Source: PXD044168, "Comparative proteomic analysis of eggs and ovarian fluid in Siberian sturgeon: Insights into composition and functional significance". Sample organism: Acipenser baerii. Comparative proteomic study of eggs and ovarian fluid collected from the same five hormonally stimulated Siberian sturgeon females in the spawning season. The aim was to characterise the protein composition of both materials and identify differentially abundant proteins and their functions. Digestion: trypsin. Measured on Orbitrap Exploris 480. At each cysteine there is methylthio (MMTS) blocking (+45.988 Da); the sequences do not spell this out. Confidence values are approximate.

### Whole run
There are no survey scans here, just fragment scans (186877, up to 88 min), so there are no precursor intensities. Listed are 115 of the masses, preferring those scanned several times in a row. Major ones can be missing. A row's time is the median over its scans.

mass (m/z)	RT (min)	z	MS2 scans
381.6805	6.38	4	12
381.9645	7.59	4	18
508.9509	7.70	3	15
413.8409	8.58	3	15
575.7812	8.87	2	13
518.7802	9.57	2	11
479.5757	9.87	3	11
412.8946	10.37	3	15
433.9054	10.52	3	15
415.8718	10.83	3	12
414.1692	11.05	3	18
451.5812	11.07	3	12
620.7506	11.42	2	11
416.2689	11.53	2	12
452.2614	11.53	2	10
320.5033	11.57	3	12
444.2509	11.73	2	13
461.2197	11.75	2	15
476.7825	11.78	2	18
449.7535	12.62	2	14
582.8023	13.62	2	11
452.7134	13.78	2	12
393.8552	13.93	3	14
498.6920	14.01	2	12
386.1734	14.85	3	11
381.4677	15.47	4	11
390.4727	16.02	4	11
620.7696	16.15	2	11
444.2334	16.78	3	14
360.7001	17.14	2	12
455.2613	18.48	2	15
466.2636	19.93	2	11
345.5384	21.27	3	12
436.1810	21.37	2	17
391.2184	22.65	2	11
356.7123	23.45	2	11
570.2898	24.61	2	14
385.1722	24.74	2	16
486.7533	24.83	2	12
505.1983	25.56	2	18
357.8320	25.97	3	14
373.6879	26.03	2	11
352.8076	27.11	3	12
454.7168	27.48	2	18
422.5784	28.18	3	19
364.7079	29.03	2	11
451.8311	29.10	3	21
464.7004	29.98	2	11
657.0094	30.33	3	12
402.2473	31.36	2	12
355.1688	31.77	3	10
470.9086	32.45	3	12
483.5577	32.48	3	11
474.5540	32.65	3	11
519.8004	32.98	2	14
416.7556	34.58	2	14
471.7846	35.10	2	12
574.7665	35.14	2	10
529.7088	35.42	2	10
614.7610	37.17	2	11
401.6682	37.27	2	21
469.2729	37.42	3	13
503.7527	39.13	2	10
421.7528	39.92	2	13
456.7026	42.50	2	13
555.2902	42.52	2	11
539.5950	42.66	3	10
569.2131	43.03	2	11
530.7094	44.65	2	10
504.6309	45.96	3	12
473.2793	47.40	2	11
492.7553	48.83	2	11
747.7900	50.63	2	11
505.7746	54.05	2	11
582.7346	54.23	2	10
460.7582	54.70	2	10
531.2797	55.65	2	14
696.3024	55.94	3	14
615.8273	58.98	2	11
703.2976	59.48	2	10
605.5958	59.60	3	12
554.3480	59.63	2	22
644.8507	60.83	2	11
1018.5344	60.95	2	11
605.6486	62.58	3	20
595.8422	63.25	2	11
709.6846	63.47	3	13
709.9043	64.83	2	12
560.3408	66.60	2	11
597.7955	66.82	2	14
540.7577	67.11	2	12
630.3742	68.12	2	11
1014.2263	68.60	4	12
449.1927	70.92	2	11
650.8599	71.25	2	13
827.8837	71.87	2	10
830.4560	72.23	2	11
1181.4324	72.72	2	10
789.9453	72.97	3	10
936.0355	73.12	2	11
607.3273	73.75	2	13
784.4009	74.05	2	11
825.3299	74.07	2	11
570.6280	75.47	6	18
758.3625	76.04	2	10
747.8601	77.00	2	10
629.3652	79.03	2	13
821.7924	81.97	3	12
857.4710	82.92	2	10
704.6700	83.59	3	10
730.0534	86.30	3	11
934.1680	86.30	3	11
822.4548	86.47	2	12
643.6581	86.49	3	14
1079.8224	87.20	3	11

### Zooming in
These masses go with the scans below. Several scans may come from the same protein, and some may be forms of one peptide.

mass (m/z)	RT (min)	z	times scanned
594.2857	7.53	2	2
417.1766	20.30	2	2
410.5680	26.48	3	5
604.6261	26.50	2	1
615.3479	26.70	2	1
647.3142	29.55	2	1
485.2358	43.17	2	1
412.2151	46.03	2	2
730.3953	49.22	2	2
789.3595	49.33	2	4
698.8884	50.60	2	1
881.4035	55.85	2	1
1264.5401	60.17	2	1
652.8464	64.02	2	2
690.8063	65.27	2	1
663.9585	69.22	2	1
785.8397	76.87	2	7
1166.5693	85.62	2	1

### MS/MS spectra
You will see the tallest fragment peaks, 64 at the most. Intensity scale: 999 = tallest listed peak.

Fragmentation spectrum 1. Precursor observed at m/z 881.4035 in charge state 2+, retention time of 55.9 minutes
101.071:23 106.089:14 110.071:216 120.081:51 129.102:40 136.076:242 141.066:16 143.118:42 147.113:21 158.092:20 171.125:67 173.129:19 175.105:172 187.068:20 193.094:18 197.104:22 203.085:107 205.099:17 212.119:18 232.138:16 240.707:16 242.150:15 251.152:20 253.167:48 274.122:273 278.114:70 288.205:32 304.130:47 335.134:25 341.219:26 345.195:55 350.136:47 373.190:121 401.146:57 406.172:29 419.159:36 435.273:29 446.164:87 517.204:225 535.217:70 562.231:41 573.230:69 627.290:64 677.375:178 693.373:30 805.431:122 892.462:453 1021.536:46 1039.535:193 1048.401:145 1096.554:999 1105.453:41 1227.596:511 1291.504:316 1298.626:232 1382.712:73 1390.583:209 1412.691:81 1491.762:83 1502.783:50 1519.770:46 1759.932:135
What each peak is:
immonium Q: 101.071
immonium F: 120.081
immonium Y: 136.076
y1-NH3: 158.092
int AM: 203.085
int GF: 205.099
int YN: 278.114
y2: 288.205
int GYN: 335.134
b3: 350.136
int GYNA: 406.172
y3: 435.273
b4-H2O: 446.164
b5-H2O: 517.204
b5: 535.217
y6: 677.375
y7: 805.431
y8: 892.462
y9-H2O: 1021.536
y9: 1039.535
y10: 1096.554
y11: 1227.596
y12: 1298.626
y13: 1412.691
Leading candidate: EGYNAMGFSQGGQFLR
Probability: 0.99
Alternative assignments: n/a

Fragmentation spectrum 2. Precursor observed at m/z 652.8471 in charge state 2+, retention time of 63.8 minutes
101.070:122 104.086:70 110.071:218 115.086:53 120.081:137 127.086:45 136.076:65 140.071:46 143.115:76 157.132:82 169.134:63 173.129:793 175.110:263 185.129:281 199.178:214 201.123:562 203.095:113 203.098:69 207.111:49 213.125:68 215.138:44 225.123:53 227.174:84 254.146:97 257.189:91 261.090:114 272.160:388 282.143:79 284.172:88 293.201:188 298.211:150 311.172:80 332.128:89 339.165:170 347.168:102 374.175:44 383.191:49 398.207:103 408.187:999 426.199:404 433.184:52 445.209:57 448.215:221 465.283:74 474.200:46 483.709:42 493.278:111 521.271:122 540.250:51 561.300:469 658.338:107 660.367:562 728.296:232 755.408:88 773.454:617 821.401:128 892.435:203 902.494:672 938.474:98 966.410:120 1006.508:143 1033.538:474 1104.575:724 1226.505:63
What each peak is:
int LA-CO: 157.132
a2: 173.129
int LA: 185.129
b2: 201.123
int LT: 215.138
b3-H2O: 254.146
int ME: 261.090
b3: 272.160
int AME: 332.128
y3: 347.168
int MEL: 374.175
int LAME: 445.209
y4: 448.215
y5: 561.300
y6: 660.367
y7: 773.454
y8: 902.494
y9: 1033.538
y10: 1104.575
Leading candidate: SLAMELVLTGDR
Probability: 0.99
Alternative assignments: n/a

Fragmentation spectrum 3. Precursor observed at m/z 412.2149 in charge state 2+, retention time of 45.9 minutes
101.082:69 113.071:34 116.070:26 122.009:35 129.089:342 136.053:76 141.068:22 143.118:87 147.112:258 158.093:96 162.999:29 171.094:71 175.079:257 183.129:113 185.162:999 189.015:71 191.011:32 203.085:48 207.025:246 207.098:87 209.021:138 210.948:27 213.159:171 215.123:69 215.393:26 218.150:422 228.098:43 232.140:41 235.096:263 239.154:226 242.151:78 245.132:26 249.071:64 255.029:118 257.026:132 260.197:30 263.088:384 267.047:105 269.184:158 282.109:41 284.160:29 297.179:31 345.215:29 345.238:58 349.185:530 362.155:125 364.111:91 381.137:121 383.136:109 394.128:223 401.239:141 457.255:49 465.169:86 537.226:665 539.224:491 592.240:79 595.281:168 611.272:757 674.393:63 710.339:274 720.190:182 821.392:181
What each peak is:
y1: 147.112
a2: 185.162
b2: 213.159
y2: 218.150
y3: 349.185
b3: 362.155
int CIM: 394.128
int CIMA: 465.169
y5: 611.272
y6: 710.339
Leading candidate: LVCIMAK
Probability: 0.99
Alternative assignments: n/a

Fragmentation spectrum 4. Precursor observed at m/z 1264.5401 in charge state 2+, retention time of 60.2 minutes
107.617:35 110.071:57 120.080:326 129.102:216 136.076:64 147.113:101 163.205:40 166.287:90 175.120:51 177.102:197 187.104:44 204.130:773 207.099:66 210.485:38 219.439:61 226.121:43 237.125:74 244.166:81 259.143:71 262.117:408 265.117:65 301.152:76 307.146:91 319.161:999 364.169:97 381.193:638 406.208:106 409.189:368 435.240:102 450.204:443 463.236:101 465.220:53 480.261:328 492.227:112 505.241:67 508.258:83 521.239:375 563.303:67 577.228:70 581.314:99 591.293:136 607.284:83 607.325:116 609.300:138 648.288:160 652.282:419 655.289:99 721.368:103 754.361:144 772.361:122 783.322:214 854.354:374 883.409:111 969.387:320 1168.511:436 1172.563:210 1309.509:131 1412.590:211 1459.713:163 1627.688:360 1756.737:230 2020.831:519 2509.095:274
What each peak is:
immonium F: 120.080
y1-H2O: 129.102
immonium Y: 136.076
y1: 147.113
a2: 177.102
y2-NH3: 187.104
int TY-CO: 237.125
b3: 262.117
int TY: 265.117
y3-H2O: 301.152
y3: 319.161
a4: 381.193
b4: 409.189
y4: 450.204
a5: 480.261
b5: 508.258
y5: 521.239
a6: 581.314
b6-H2O: 591.293
b6: 609.300
y6: 652.282
b7-H2O: 754.361
b7: 772.361
y7: 783.322
y8: 854.354
b8-H2O: 883.409
y9: 969.387
y11: 1168.511
y13: 1412.590
y15: 1627.688
y16: 1756.737
y18: 2020.831
Leading candidate: GFGFVTYENTEDAKDAMMAMN[Deamidated]GK
Probability: 0.99
Alternative assignments: n/a

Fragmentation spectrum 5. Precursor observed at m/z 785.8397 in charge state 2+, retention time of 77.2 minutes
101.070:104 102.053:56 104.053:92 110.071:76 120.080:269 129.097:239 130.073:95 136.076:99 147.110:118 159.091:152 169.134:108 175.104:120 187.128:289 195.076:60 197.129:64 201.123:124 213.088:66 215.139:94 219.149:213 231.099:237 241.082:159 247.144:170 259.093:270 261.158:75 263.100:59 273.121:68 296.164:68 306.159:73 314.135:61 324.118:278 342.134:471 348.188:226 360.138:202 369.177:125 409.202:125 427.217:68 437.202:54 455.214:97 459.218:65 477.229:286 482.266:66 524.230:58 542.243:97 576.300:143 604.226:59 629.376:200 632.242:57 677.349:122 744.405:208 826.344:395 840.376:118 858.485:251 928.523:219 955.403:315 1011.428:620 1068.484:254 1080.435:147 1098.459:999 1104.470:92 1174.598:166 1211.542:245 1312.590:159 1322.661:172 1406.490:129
What each peak is: none
Leading candidate: no peptide assigned

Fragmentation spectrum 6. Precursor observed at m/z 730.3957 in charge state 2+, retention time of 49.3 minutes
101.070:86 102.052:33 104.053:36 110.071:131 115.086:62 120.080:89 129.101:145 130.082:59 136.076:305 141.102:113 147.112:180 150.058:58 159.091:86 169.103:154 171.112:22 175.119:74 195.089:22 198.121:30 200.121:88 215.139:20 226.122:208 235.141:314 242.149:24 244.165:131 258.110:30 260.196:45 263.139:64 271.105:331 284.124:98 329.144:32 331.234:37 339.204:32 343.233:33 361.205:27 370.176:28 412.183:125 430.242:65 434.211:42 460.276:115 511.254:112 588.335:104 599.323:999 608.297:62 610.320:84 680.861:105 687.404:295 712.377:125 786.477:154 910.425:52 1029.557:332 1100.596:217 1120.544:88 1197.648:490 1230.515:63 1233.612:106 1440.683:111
What each peak is:
immonium Q: 101.070
y1-H2O: 129.101
immonium Y: 136.076
y1: 147.112
a2: 235.141
int QE: 258.110
y2: 260.196
b2: 263.139
int PAD: 284.124
int QEA: 329.144
y3: 331.234
int PADQ: 412.183
y4: 460.276
int PADQV: 511.254
y5: 588.335
y11++: 599.323
int PADQVV: 610.320
y12++: 680.861
y6: 687.404
y7: 786.477
y9: 1029.557
y10: 1100.596
y11: 1197.648
Leading candidate: VYPADQVVQEAIK
Probability: 0.99
Alternative assignments: n/a

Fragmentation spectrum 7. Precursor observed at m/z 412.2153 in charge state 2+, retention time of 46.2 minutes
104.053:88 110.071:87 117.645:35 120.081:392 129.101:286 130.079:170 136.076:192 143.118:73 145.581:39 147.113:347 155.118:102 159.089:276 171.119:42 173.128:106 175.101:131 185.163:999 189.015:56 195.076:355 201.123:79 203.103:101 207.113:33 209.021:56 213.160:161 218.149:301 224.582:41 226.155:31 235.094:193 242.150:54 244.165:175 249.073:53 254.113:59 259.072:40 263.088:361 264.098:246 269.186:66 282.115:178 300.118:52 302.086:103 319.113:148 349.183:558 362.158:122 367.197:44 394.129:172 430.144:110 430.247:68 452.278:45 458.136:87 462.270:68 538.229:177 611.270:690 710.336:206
The same precursor as scan 3 and at about the same time. Recurring here: that scan's b2, b3, y1, y2, y5 and y6.
What each peak is:
immonium M: 104.053
y1-H2O: 129.101
y1: 147.113
a2: 185.163
y2-NH3: 201.123
b2: 213.160
y2: 218.149
b3: 362.158
int CIM: 394.129
y4: 462.270
y5: 611.270
y6: 710.336
Leading candidate: LVCIMAK
Probability: 0.99
Alternative assignments: n/a

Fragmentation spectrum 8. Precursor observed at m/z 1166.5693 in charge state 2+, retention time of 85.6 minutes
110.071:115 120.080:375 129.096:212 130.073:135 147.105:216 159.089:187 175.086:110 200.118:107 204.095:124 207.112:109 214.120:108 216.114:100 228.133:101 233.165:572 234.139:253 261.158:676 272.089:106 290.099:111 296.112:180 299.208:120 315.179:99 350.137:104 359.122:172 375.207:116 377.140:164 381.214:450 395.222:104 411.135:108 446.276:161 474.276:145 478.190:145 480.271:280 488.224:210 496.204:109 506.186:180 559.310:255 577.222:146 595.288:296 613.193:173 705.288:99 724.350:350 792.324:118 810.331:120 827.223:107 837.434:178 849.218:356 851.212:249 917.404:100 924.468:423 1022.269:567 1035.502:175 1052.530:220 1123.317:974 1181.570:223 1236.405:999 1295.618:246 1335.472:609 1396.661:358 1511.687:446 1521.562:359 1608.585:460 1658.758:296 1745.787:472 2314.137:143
What each peak is:
immonium F: 120.080
int VGG: 214.120
int GGL: 228.133
a2: 233.165
b2: 261.158
int SFD: 350.137
y3: 381.214
a5: 446.276
b5: 474.276
int FDTN: 478.190
y6: 724.350
y7: 837.434
y8: 924.468
y9-NH3: 1035.502
y9: 1052.530
y10: 1181.570
y11: 1295.618
y12: 1396.661
y13: 1511.687
y14: 1658.758
y15: 1745.787
Leading candidate: LFVGGLSFDTNEQSLEDVFSK
Probability: 0.99
Alternative assignments: n/a
Another precursor seems to contribute: SSDSFAQSWVITGDSCSDDCK [z=2] - b3 290.099, y2 296.112, y3 411.135, y5 613.193, b8 810.331

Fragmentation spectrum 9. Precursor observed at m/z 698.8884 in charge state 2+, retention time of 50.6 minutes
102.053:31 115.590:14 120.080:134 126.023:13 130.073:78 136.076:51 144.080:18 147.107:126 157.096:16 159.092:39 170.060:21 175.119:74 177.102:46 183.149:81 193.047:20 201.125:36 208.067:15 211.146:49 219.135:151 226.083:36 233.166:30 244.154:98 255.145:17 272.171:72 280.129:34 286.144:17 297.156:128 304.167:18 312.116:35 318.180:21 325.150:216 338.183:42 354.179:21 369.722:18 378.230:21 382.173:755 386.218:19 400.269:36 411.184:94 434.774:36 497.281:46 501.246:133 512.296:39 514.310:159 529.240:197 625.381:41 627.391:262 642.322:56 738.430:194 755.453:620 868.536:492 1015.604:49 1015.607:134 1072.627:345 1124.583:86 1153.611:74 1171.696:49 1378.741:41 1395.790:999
What each peak is:
immonium F: 120.080
int VG: 157.096
b2: 226.083
a3: 297.156
int VGF: 304.167
int GFI: 318.180
b3: 325.150
a4: 354.179
y6++: 378.230
b4: 382.173
y3: 400.269
y7++: 434.774
y4-NH3: 497.281
a5: 501.246
int QLNR: 512.296
y4: 514.310
b5: 529.240
y5: 627.391
b6: 642.322
y6-NH3: 738.430
y6: 755.453
y7: 868.536
y8: 1015.604
y9: 1072.627
b10: 1153.611
y10: 1171.696
Leading candidate: [Gln->pyro-Glu]-QNVGFIQLNRPK
Probability: 0.99
Alternative assignments: n/a

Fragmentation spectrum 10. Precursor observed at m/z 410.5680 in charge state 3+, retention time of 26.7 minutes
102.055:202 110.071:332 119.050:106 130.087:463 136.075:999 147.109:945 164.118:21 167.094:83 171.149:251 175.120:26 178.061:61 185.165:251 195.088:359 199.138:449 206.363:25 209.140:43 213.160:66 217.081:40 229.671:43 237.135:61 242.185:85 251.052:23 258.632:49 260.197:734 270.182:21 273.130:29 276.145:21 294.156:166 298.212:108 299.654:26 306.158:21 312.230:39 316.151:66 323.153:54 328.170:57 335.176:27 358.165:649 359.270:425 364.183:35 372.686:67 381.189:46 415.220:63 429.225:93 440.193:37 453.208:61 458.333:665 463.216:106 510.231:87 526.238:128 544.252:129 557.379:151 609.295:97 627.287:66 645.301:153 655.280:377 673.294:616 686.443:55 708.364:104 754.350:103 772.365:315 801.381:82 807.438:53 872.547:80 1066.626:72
What each peak is:
immonium E: 102.055
immonium H: 110.071
y1-NH3: 130.087
immonium Y: 136.075
int GH-CO: 167.094
int VI-CO: 185.165
int GH: 195.088
int HV-CO: 209.140
int VI: 213.160
int SE: 217.081
y4++: 229.671
int HV: 237.135
y2-H2O: 242.185
y2: 260.197
int GHV: 294.156
int VVV: 298.212
int VVI: 312.230
int VSE: 316.151
y3: 359.270
int GHVS: 381.189
int VSEV: 415.220
int HVSE: 453.208
y4: 458.333
b5-H2O: 526.238
b5: 544.252
a6: 645.301
b6-H2O: 655.280
b6: 673.294
y6: 686.443
b7-H2O: 754.350
b7: 772.365
y8: 872.547
y10: 1066.626
Leading candidate: YGHVSEVVVIK
Probability: 0.99
Alternative assignments: n/a

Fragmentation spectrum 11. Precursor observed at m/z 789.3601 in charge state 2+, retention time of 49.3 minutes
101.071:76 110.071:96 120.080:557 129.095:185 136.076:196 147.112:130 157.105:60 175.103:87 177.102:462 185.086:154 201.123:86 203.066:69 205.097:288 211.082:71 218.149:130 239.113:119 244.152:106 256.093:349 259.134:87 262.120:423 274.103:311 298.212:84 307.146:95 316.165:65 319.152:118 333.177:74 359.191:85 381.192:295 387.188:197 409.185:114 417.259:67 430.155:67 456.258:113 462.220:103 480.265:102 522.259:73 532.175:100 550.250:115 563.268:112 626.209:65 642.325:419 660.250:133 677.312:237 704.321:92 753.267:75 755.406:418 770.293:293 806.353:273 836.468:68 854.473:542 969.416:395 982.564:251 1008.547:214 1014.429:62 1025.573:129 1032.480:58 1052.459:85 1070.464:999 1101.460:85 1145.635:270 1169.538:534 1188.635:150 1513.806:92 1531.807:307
Against scan 4, this peptide measures about 950.36 Da lighter. The peaks in common include scan 4's b3, b4 and y1. Shifted by that mass: scan 4's y11 to 218.149 (y2 here), y13 to 462.220 (y4 here), y15 to 677.312 (y6 here), y18 to 1070.464 (y9 here).
What each peak is:
immonium F: 120.080
immonium Y: 136.076
y1: 147.112
a2: 177.102
y2-NH3: 201.123
b2: 205.097
y2: 218.149
b3: 262.120
y3: 333.177
a4: 381.192
b4: 409.185
y4: 462.220
y5: 563.268
y6: 677.312
y7: 806.353
y8: 969.416
y9-H2O: 1052.459
y9: 1070.464
y10: 1169.538
Leading candidate: GFGFVTYENTEDAK
Probability: 0.99
Alternative assignments: n/a

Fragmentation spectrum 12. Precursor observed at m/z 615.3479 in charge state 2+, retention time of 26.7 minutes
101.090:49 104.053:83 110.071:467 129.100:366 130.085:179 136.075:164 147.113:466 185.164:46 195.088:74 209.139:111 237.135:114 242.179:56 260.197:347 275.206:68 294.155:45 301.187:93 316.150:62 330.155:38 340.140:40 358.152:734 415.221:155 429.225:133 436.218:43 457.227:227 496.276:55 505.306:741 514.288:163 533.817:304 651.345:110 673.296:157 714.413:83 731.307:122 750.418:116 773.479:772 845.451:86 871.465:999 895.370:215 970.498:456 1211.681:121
What each peak is:
immonium H: 110.071
y1-NH3: 130.085
immonium Y: 136.075
y1: 147.113
int GH: 195.088
int HV-CO: 209.139
int HV: 237.135
y2: 260.197
int GHV: 294.155
int VSE: 316.150
a3: 330.155
b3-H2O: 340.140
b3: 358.152
int VSEV: 415.221
b8++: 436.218
y9++: 505.306
y10++: 533.817
b6: 673.296
y7: 773.479
b9: 970.498
Leading candidate: YGHVSEVVVIK
Probability: 0.99
Alternative assignments: n/a

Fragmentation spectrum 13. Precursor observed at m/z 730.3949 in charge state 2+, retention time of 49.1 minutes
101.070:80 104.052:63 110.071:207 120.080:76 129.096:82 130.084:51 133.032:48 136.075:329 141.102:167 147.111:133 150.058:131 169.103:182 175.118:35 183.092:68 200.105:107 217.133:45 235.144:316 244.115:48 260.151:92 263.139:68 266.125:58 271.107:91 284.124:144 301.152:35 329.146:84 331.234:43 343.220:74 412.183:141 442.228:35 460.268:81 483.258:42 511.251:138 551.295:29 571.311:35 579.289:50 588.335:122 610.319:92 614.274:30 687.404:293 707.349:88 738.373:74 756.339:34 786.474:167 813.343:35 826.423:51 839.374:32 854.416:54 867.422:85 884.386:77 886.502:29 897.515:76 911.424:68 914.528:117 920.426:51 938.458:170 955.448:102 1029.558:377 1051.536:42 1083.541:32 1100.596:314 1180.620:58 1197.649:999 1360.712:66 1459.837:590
Same precursor as scan 6 and at about the same time. The peaks in common include scan 6's y1, y3, y5, y6, y7, y9, y10 and y11.
What each peak is:
immonium Q: 101.070
y1-NH3: 130.084
immonium Y: 136.075
y1: 147.111
a2: 235.144
b2: 263.139
int PAD: 284.124
int QEA: 329.146
y3: 331.234
int PADQ: 412.183
int DQVV: 442.228
int PADQV: 511.251
y5-NH3: 571.311
y5: 588.335
int PADQVV: 610.319
y6: 687.404
y7: 786.474
y8: 914.528
y9: 1029.558
y10: 1100.596
y11-NH3: 1180.620
y11: 1197.649
y12: 1360.712
Leading candidate: VYPADQVVQEAIK
Probability: 0.99
Alternative assignments: n/a

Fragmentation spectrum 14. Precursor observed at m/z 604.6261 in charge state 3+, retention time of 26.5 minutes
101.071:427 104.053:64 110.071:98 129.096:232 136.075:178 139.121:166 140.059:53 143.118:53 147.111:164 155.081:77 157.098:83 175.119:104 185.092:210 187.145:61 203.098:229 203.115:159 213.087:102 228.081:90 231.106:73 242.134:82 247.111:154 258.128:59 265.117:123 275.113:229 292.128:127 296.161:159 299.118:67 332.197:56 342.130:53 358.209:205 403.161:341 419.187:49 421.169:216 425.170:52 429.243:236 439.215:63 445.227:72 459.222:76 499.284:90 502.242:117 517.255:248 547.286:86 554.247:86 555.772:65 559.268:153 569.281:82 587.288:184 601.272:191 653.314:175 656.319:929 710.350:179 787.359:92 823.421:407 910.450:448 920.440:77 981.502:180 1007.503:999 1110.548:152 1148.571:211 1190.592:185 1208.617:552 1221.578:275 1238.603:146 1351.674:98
What each peak is:
immonium Q: 101.071
immonium Y: 136.075
y1: 175.119
b2-H2O: 213.087
b3-H2O: 342.130
y3: 419.187
y4: 547.286
y9++: 555.772
y5: 710.350
y6: 823.421
y8: 981.502
y9: 1110.548
y10-NH3: 1221.578
y10: 1238.603
y11: 1351.674
Leading candidate: ETETLQESALYKEDR
Probability: 0.99
Alternative assignments: n/a

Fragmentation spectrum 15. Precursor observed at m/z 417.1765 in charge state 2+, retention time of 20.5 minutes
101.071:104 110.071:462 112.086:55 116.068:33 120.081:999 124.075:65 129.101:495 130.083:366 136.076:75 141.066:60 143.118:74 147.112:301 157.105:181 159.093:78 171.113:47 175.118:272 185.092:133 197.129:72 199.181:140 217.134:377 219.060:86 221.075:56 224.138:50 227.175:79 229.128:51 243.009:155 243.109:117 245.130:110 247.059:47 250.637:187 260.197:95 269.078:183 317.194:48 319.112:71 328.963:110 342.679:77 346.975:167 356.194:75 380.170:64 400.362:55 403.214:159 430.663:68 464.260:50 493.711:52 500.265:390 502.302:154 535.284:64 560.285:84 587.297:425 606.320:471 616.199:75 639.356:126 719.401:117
What each peak is:
immonium R-NH3: 112.086
y1: 175.118
a2: 219.060
b2: 247.059
y4++: 250.637
y6++: 342.679
y3: 403.214
y4: 500.265
y5: 587.297
Leading candidate: CPSPPMR
Probability: 0.95
Alternative assignments: n/a

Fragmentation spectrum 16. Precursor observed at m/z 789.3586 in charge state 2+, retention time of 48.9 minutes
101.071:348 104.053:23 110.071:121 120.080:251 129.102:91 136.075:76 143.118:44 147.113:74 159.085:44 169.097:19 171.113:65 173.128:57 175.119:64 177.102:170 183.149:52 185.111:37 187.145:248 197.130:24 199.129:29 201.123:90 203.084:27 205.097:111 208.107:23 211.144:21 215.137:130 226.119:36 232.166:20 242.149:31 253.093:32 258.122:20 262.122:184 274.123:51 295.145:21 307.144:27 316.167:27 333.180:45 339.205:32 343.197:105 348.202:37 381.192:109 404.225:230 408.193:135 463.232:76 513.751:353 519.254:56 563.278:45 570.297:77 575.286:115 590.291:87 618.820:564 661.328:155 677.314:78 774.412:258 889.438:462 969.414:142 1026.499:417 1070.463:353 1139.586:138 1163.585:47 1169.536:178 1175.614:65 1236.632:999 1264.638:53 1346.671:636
Same precursor as scan 11 and at about the same time. Shared peaks include scan 11's b3, y1, y3, y5, y6, y8, y9 and y10.
What each peak is:
immonium F: 120.080
y1-H2O: 129.102
immonium Y: 136.075
y1: 147.113
a2: 177.102
y2-NH3: 201.123
b2: 205.097
b3: 262.122
y3: 333.180
y5: 563.278
y6: 677.314
y8: 969.414
y9: 1070.463
y10: 1169.536
Leading candidate: GFGFVTYENTEDAK
Probability: 0.99
Alternative assignments: n/a
Another precursor seems to contribute: TLQPLHDLAADAASR [z=2] - y1 175.119, b3 343.197, y4 404.225, y5 519.254, y6 590.291, y7 661.328, y8 774.412, y9 889.438, y10 1026.499, y11 1139.586, b11 1175.614, y12 1236.632

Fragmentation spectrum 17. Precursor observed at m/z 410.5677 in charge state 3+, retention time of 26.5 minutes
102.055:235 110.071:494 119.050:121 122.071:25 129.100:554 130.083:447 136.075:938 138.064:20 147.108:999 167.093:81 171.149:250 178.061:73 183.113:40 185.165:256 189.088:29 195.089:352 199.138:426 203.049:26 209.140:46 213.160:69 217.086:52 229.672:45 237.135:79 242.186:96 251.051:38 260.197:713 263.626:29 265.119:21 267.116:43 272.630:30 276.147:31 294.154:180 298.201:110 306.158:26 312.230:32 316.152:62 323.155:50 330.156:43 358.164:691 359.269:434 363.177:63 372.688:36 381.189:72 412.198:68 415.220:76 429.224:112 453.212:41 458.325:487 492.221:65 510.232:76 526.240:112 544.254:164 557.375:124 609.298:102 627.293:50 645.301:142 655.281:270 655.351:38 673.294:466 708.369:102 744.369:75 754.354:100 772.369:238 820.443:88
The same precursor as scan 10 and at about the same time. The peaks in common include scan 10's b5, b6, b7, y2, y3 and y4++.
What each peak is:
immonium E: 102.055
immonium H: 110.071
immonium Y: 136.075
y4++: 229.672
y2-H2O: 242.186
y2: 260.197
b5-H2O++: 263.626
b5++: 272.630
int GHV: 294.154
int VVI: 312.230
int VSE: 316.152
a3: 330.156
y3: 359.269
int GHVS: 381.189
int VSEV: 415.220
int HVSE: 453.212
b5-H2O: 526.240
b5: 544.254
a6: 645.301
b6-H2O: 655.281
b6: 673.294
a7: 744.369
b7-H2O: 754.354
b7: 772.369
Leading candidate: YGHVSEVVVIK
Probability: 0.99
Alternative assignments: n/a

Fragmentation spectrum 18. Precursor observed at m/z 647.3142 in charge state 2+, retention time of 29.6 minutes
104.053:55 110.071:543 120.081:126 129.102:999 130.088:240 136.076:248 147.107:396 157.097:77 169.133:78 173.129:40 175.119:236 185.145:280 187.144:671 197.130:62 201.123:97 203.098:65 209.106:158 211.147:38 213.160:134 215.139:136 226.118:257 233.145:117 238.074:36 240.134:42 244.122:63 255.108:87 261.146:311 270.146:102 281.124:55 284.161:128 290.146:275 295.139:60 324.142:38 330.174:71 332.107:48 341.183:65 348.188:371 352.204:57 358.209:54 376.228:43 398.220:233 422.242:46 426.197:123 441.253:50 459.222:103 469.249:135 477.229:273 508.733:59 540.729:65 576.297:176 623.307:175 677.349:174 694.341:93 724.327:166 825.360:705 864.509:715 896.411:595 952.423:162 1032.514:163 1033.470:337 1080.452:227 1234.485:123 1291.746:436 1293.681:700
What each peak is:
immonium H: 110.071
immonium F: 120.081
y1: 175.119
y2: 290.146
int TDD: 332.107
b3: 398.220
b4: 469.249
y6: 724.327
y8: 896.411
y9: 1033.470
Leading candidate: LFHATFATDDR
Probability: 0.99
Alternative assignments: n/a

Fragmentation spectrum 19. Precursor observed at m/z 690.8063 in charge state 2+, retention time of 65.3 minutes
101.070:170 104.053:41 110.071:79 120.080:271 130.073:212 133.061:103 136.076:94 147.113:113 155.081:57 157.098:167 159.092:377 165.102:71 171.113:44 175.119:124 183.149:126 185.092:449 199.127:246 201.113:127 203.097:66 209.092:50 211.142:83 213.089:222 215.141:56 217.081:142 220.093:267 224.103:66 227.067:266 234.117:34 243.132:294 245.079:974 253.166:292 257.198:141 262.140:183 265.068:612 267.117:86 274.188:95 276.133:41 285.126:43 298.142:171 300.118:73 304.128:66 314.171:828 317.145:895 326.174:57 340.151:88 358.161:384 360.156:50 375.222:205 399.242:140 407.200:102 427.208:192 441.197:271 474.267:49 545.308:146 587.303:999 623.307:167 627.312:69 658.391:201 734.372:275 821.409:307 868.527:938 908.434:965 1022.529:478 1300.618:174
What each peak is: none
Leading candidate: unidentified

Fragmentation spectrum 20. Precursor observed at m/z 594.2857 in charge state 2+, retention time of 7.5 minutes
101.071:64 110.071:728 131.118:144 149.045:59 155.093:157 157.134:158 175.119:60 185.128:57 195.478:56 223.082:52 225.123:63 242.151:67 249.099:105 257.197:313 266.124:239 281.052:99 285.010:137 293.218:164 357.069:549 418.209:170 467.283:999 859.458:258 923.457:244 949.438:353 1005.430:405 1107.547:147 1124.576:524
What each peak is: none
Leading candidate: none found

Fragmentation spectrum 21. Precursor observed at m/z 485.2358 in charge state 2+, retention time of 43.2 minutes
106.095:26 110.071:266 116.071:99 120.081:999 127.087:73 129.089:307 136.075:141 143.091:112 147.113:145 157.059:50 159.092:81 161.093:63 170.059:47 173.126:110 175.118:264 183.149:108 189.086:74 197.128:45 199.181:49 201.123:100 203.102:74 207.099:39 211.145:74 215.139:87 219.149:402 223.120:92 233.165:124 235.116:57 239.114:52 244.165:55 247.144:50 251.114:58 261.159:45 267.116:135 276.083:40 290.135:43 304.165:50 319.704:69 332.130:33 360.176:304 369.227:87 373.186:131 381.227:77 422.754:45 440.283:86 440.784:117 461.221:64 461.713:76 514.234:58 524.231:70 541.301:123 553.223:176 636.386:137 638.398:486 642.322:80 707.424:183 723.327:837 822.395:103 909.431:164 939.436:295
What each peak is:
immonium F: 120.081
y1: 175.118
a2: 219.149
b2: 247.144
b3: 304.165
y4: 553.223
y6: 723.327
y7: 822.395
Leading candidate: FVGICTQR
Probability: 0.70
Alternative assignments: something unlisted (confidence 0.30)

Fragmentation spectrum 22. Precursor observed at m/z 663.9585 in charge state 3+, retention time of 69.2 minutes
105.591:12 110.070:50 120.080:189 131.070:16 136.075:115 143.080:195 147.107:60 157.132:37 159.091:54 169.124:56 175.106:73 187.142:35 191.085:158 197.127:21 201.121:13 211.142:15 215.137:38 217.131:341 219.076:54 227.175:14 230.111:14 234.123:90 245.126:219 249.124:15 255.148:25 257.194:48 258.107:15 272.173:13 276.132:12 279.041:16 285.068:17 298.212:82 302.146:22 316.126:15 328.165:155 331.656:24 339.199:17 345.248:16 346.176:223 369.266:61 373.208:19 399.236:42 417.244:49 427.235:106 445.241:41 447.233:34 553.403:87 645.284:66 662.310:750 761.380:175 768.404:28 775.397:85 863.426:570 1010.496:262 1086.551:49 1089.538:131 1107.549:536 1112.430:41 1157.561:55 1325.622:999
What each peak is:
immonium H: 110.070
immonium F: 120.080
immonium Y: 136.075
immonium W: 159.091
a2: 234.123
y5++: 328.165
y3: 447.233
y6: 768.404
y9: 1086.551
Leading candidate: NFQECYAGNFLAHWNK picked at isotope +2
Probability: 0.40
Alternative assignments: something unlisted (confidence 0.60)

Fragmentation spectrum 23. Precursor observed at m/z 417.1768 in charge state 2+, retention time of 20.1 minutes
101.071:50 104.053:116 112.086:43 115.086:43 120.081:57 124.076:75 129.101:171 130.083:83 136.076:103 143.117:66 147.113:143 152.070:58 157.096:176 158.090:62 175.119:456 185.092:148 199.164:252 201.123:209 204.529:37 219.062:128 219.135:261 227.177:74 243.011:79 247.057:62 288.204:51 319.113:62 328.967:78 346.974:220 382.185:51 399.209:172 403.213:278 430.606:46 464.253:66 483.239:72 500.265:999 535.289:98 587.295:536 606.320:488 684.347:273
The same precursor as scan 15 and at about the same time. Recurring here: that scan's b2, y1, y3, y4 and y5.
What each peak is:
immonium M: 104.053
immonium R-NH3: 112.086
int PS-CO: 157.096
y1-NH3: 158.090
y1: 175.119
int PS: 185.092
a2: 219.062
b2: 247.057
y3: 403.213
y4-NH3: 483.239
y4: 500.265
y5: 587.295
y6: 684.347
Leading candidate: CPSPPMR
Probability: 0.99
Alternative assignments: n/a

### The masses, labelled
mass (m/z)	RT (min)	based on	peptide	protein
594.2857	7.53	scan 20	unknown	-
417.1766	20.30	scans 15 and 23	CPSPPMR	Palmitoyl-protein thioesterase 1 (A0A444UYD8)
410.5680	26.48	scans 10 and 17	YGHVSEVVVIK	Cold-inducible RNA-binding protein (A0A662YNB1)
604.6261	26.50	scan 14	ETETLQESALYKEDR	Palmitoyl-protein thioesterase 1 (A0A444UYD8)
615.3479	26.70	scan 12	YGHVSEVVVIK	Cold-inducible RNA-binding protein (A0A662YNB1)
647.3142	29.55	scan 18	LFHATFATDDR	Enoyl-CoA hydratase, mitochondrial (A0A662YXZ5)
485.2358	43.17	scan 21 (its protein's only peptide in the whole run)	FVGICTQR (uncertain)	Large ribosomal subunit protein bL19m (A0A444TXV5), if the peptide is right (rests on one peptide)
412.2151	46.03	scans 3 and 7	LVCIMAK	Enoyl-CoA hydratase, mitochondrial (A0A662YXZ5)
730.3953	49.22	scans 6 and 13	VYPADQVVQEAIK	Enoyl-CoA hydratase, mitochondrial (A0A662YXZ5)
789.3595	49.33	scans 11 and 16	GFGFVTYENTEDAK	Cold-inducible RNA-binding protein (A0A662YNB1)
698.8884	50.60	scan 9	[Gln->pyro-Glu]-QNVGFIQLNRPK	Enoyl-CoA hydratase, mitochondrial (A0A662YXZ5)
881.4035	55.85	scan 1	EGYNAMGFSQGGQFLR	Palmitoyl-protein thioesterase 1 (A0A444UYD8)
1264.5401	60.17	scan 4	GFGFVTYENTEDAKDAMMAMN[Deamidated]GK	Cold-inducible RNA-binding protein (A0A662YNB1)
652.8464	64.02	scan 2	SLAMELVLTGDR	Enoyl-CoA hydratase, mitochondrial (A0A662YXZ5)
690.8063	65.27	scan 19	unknown	-
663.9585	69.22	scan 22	NFQECYAGNFLAHWNK picked at isotope +2 (only a guess)	Enoyl-CoA hydratase, mitochondrial (A0A662YXZ5), if the peptide is right
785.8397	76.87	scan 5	unknown	-
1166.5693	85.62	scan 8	LFVGGLSFDTNEQSLEDVFSK	Cold-inducible RNA-binding protein (A0A662YNB1)

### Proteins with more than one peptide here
- Scans 1, 14, 15 and 23: 3 peptides of Palmitoyl-protein thioesterase 1 (EOD39_19379, A0A444UYD8, Acipenser ruthenus). These scans cover residues 142-157, 163-169 and 280-294 of its 332 residues.
- Scans 2, 3, 6, 7, 9, 13 and 18: 5 peptides of Enoyl-CoA hydratase, mitochondrial (EOD39_8837, A0A662YXZ5, Acipenser ruthenus). These scans cover residues 144-155, 285-296, 311-323, 334-340 and 361-371 of its 389 residues. Scan 22 may belong here too.
- Scans 4, 8, 10, 11, 12, 16 and 17: 4 peptides of Cold-inducible RNA-binding protein (EOD39_14142, A0A662YNB1, Acipenser ruthenus). These scans cover residues 7-38 and 47-69 of its 384 residues.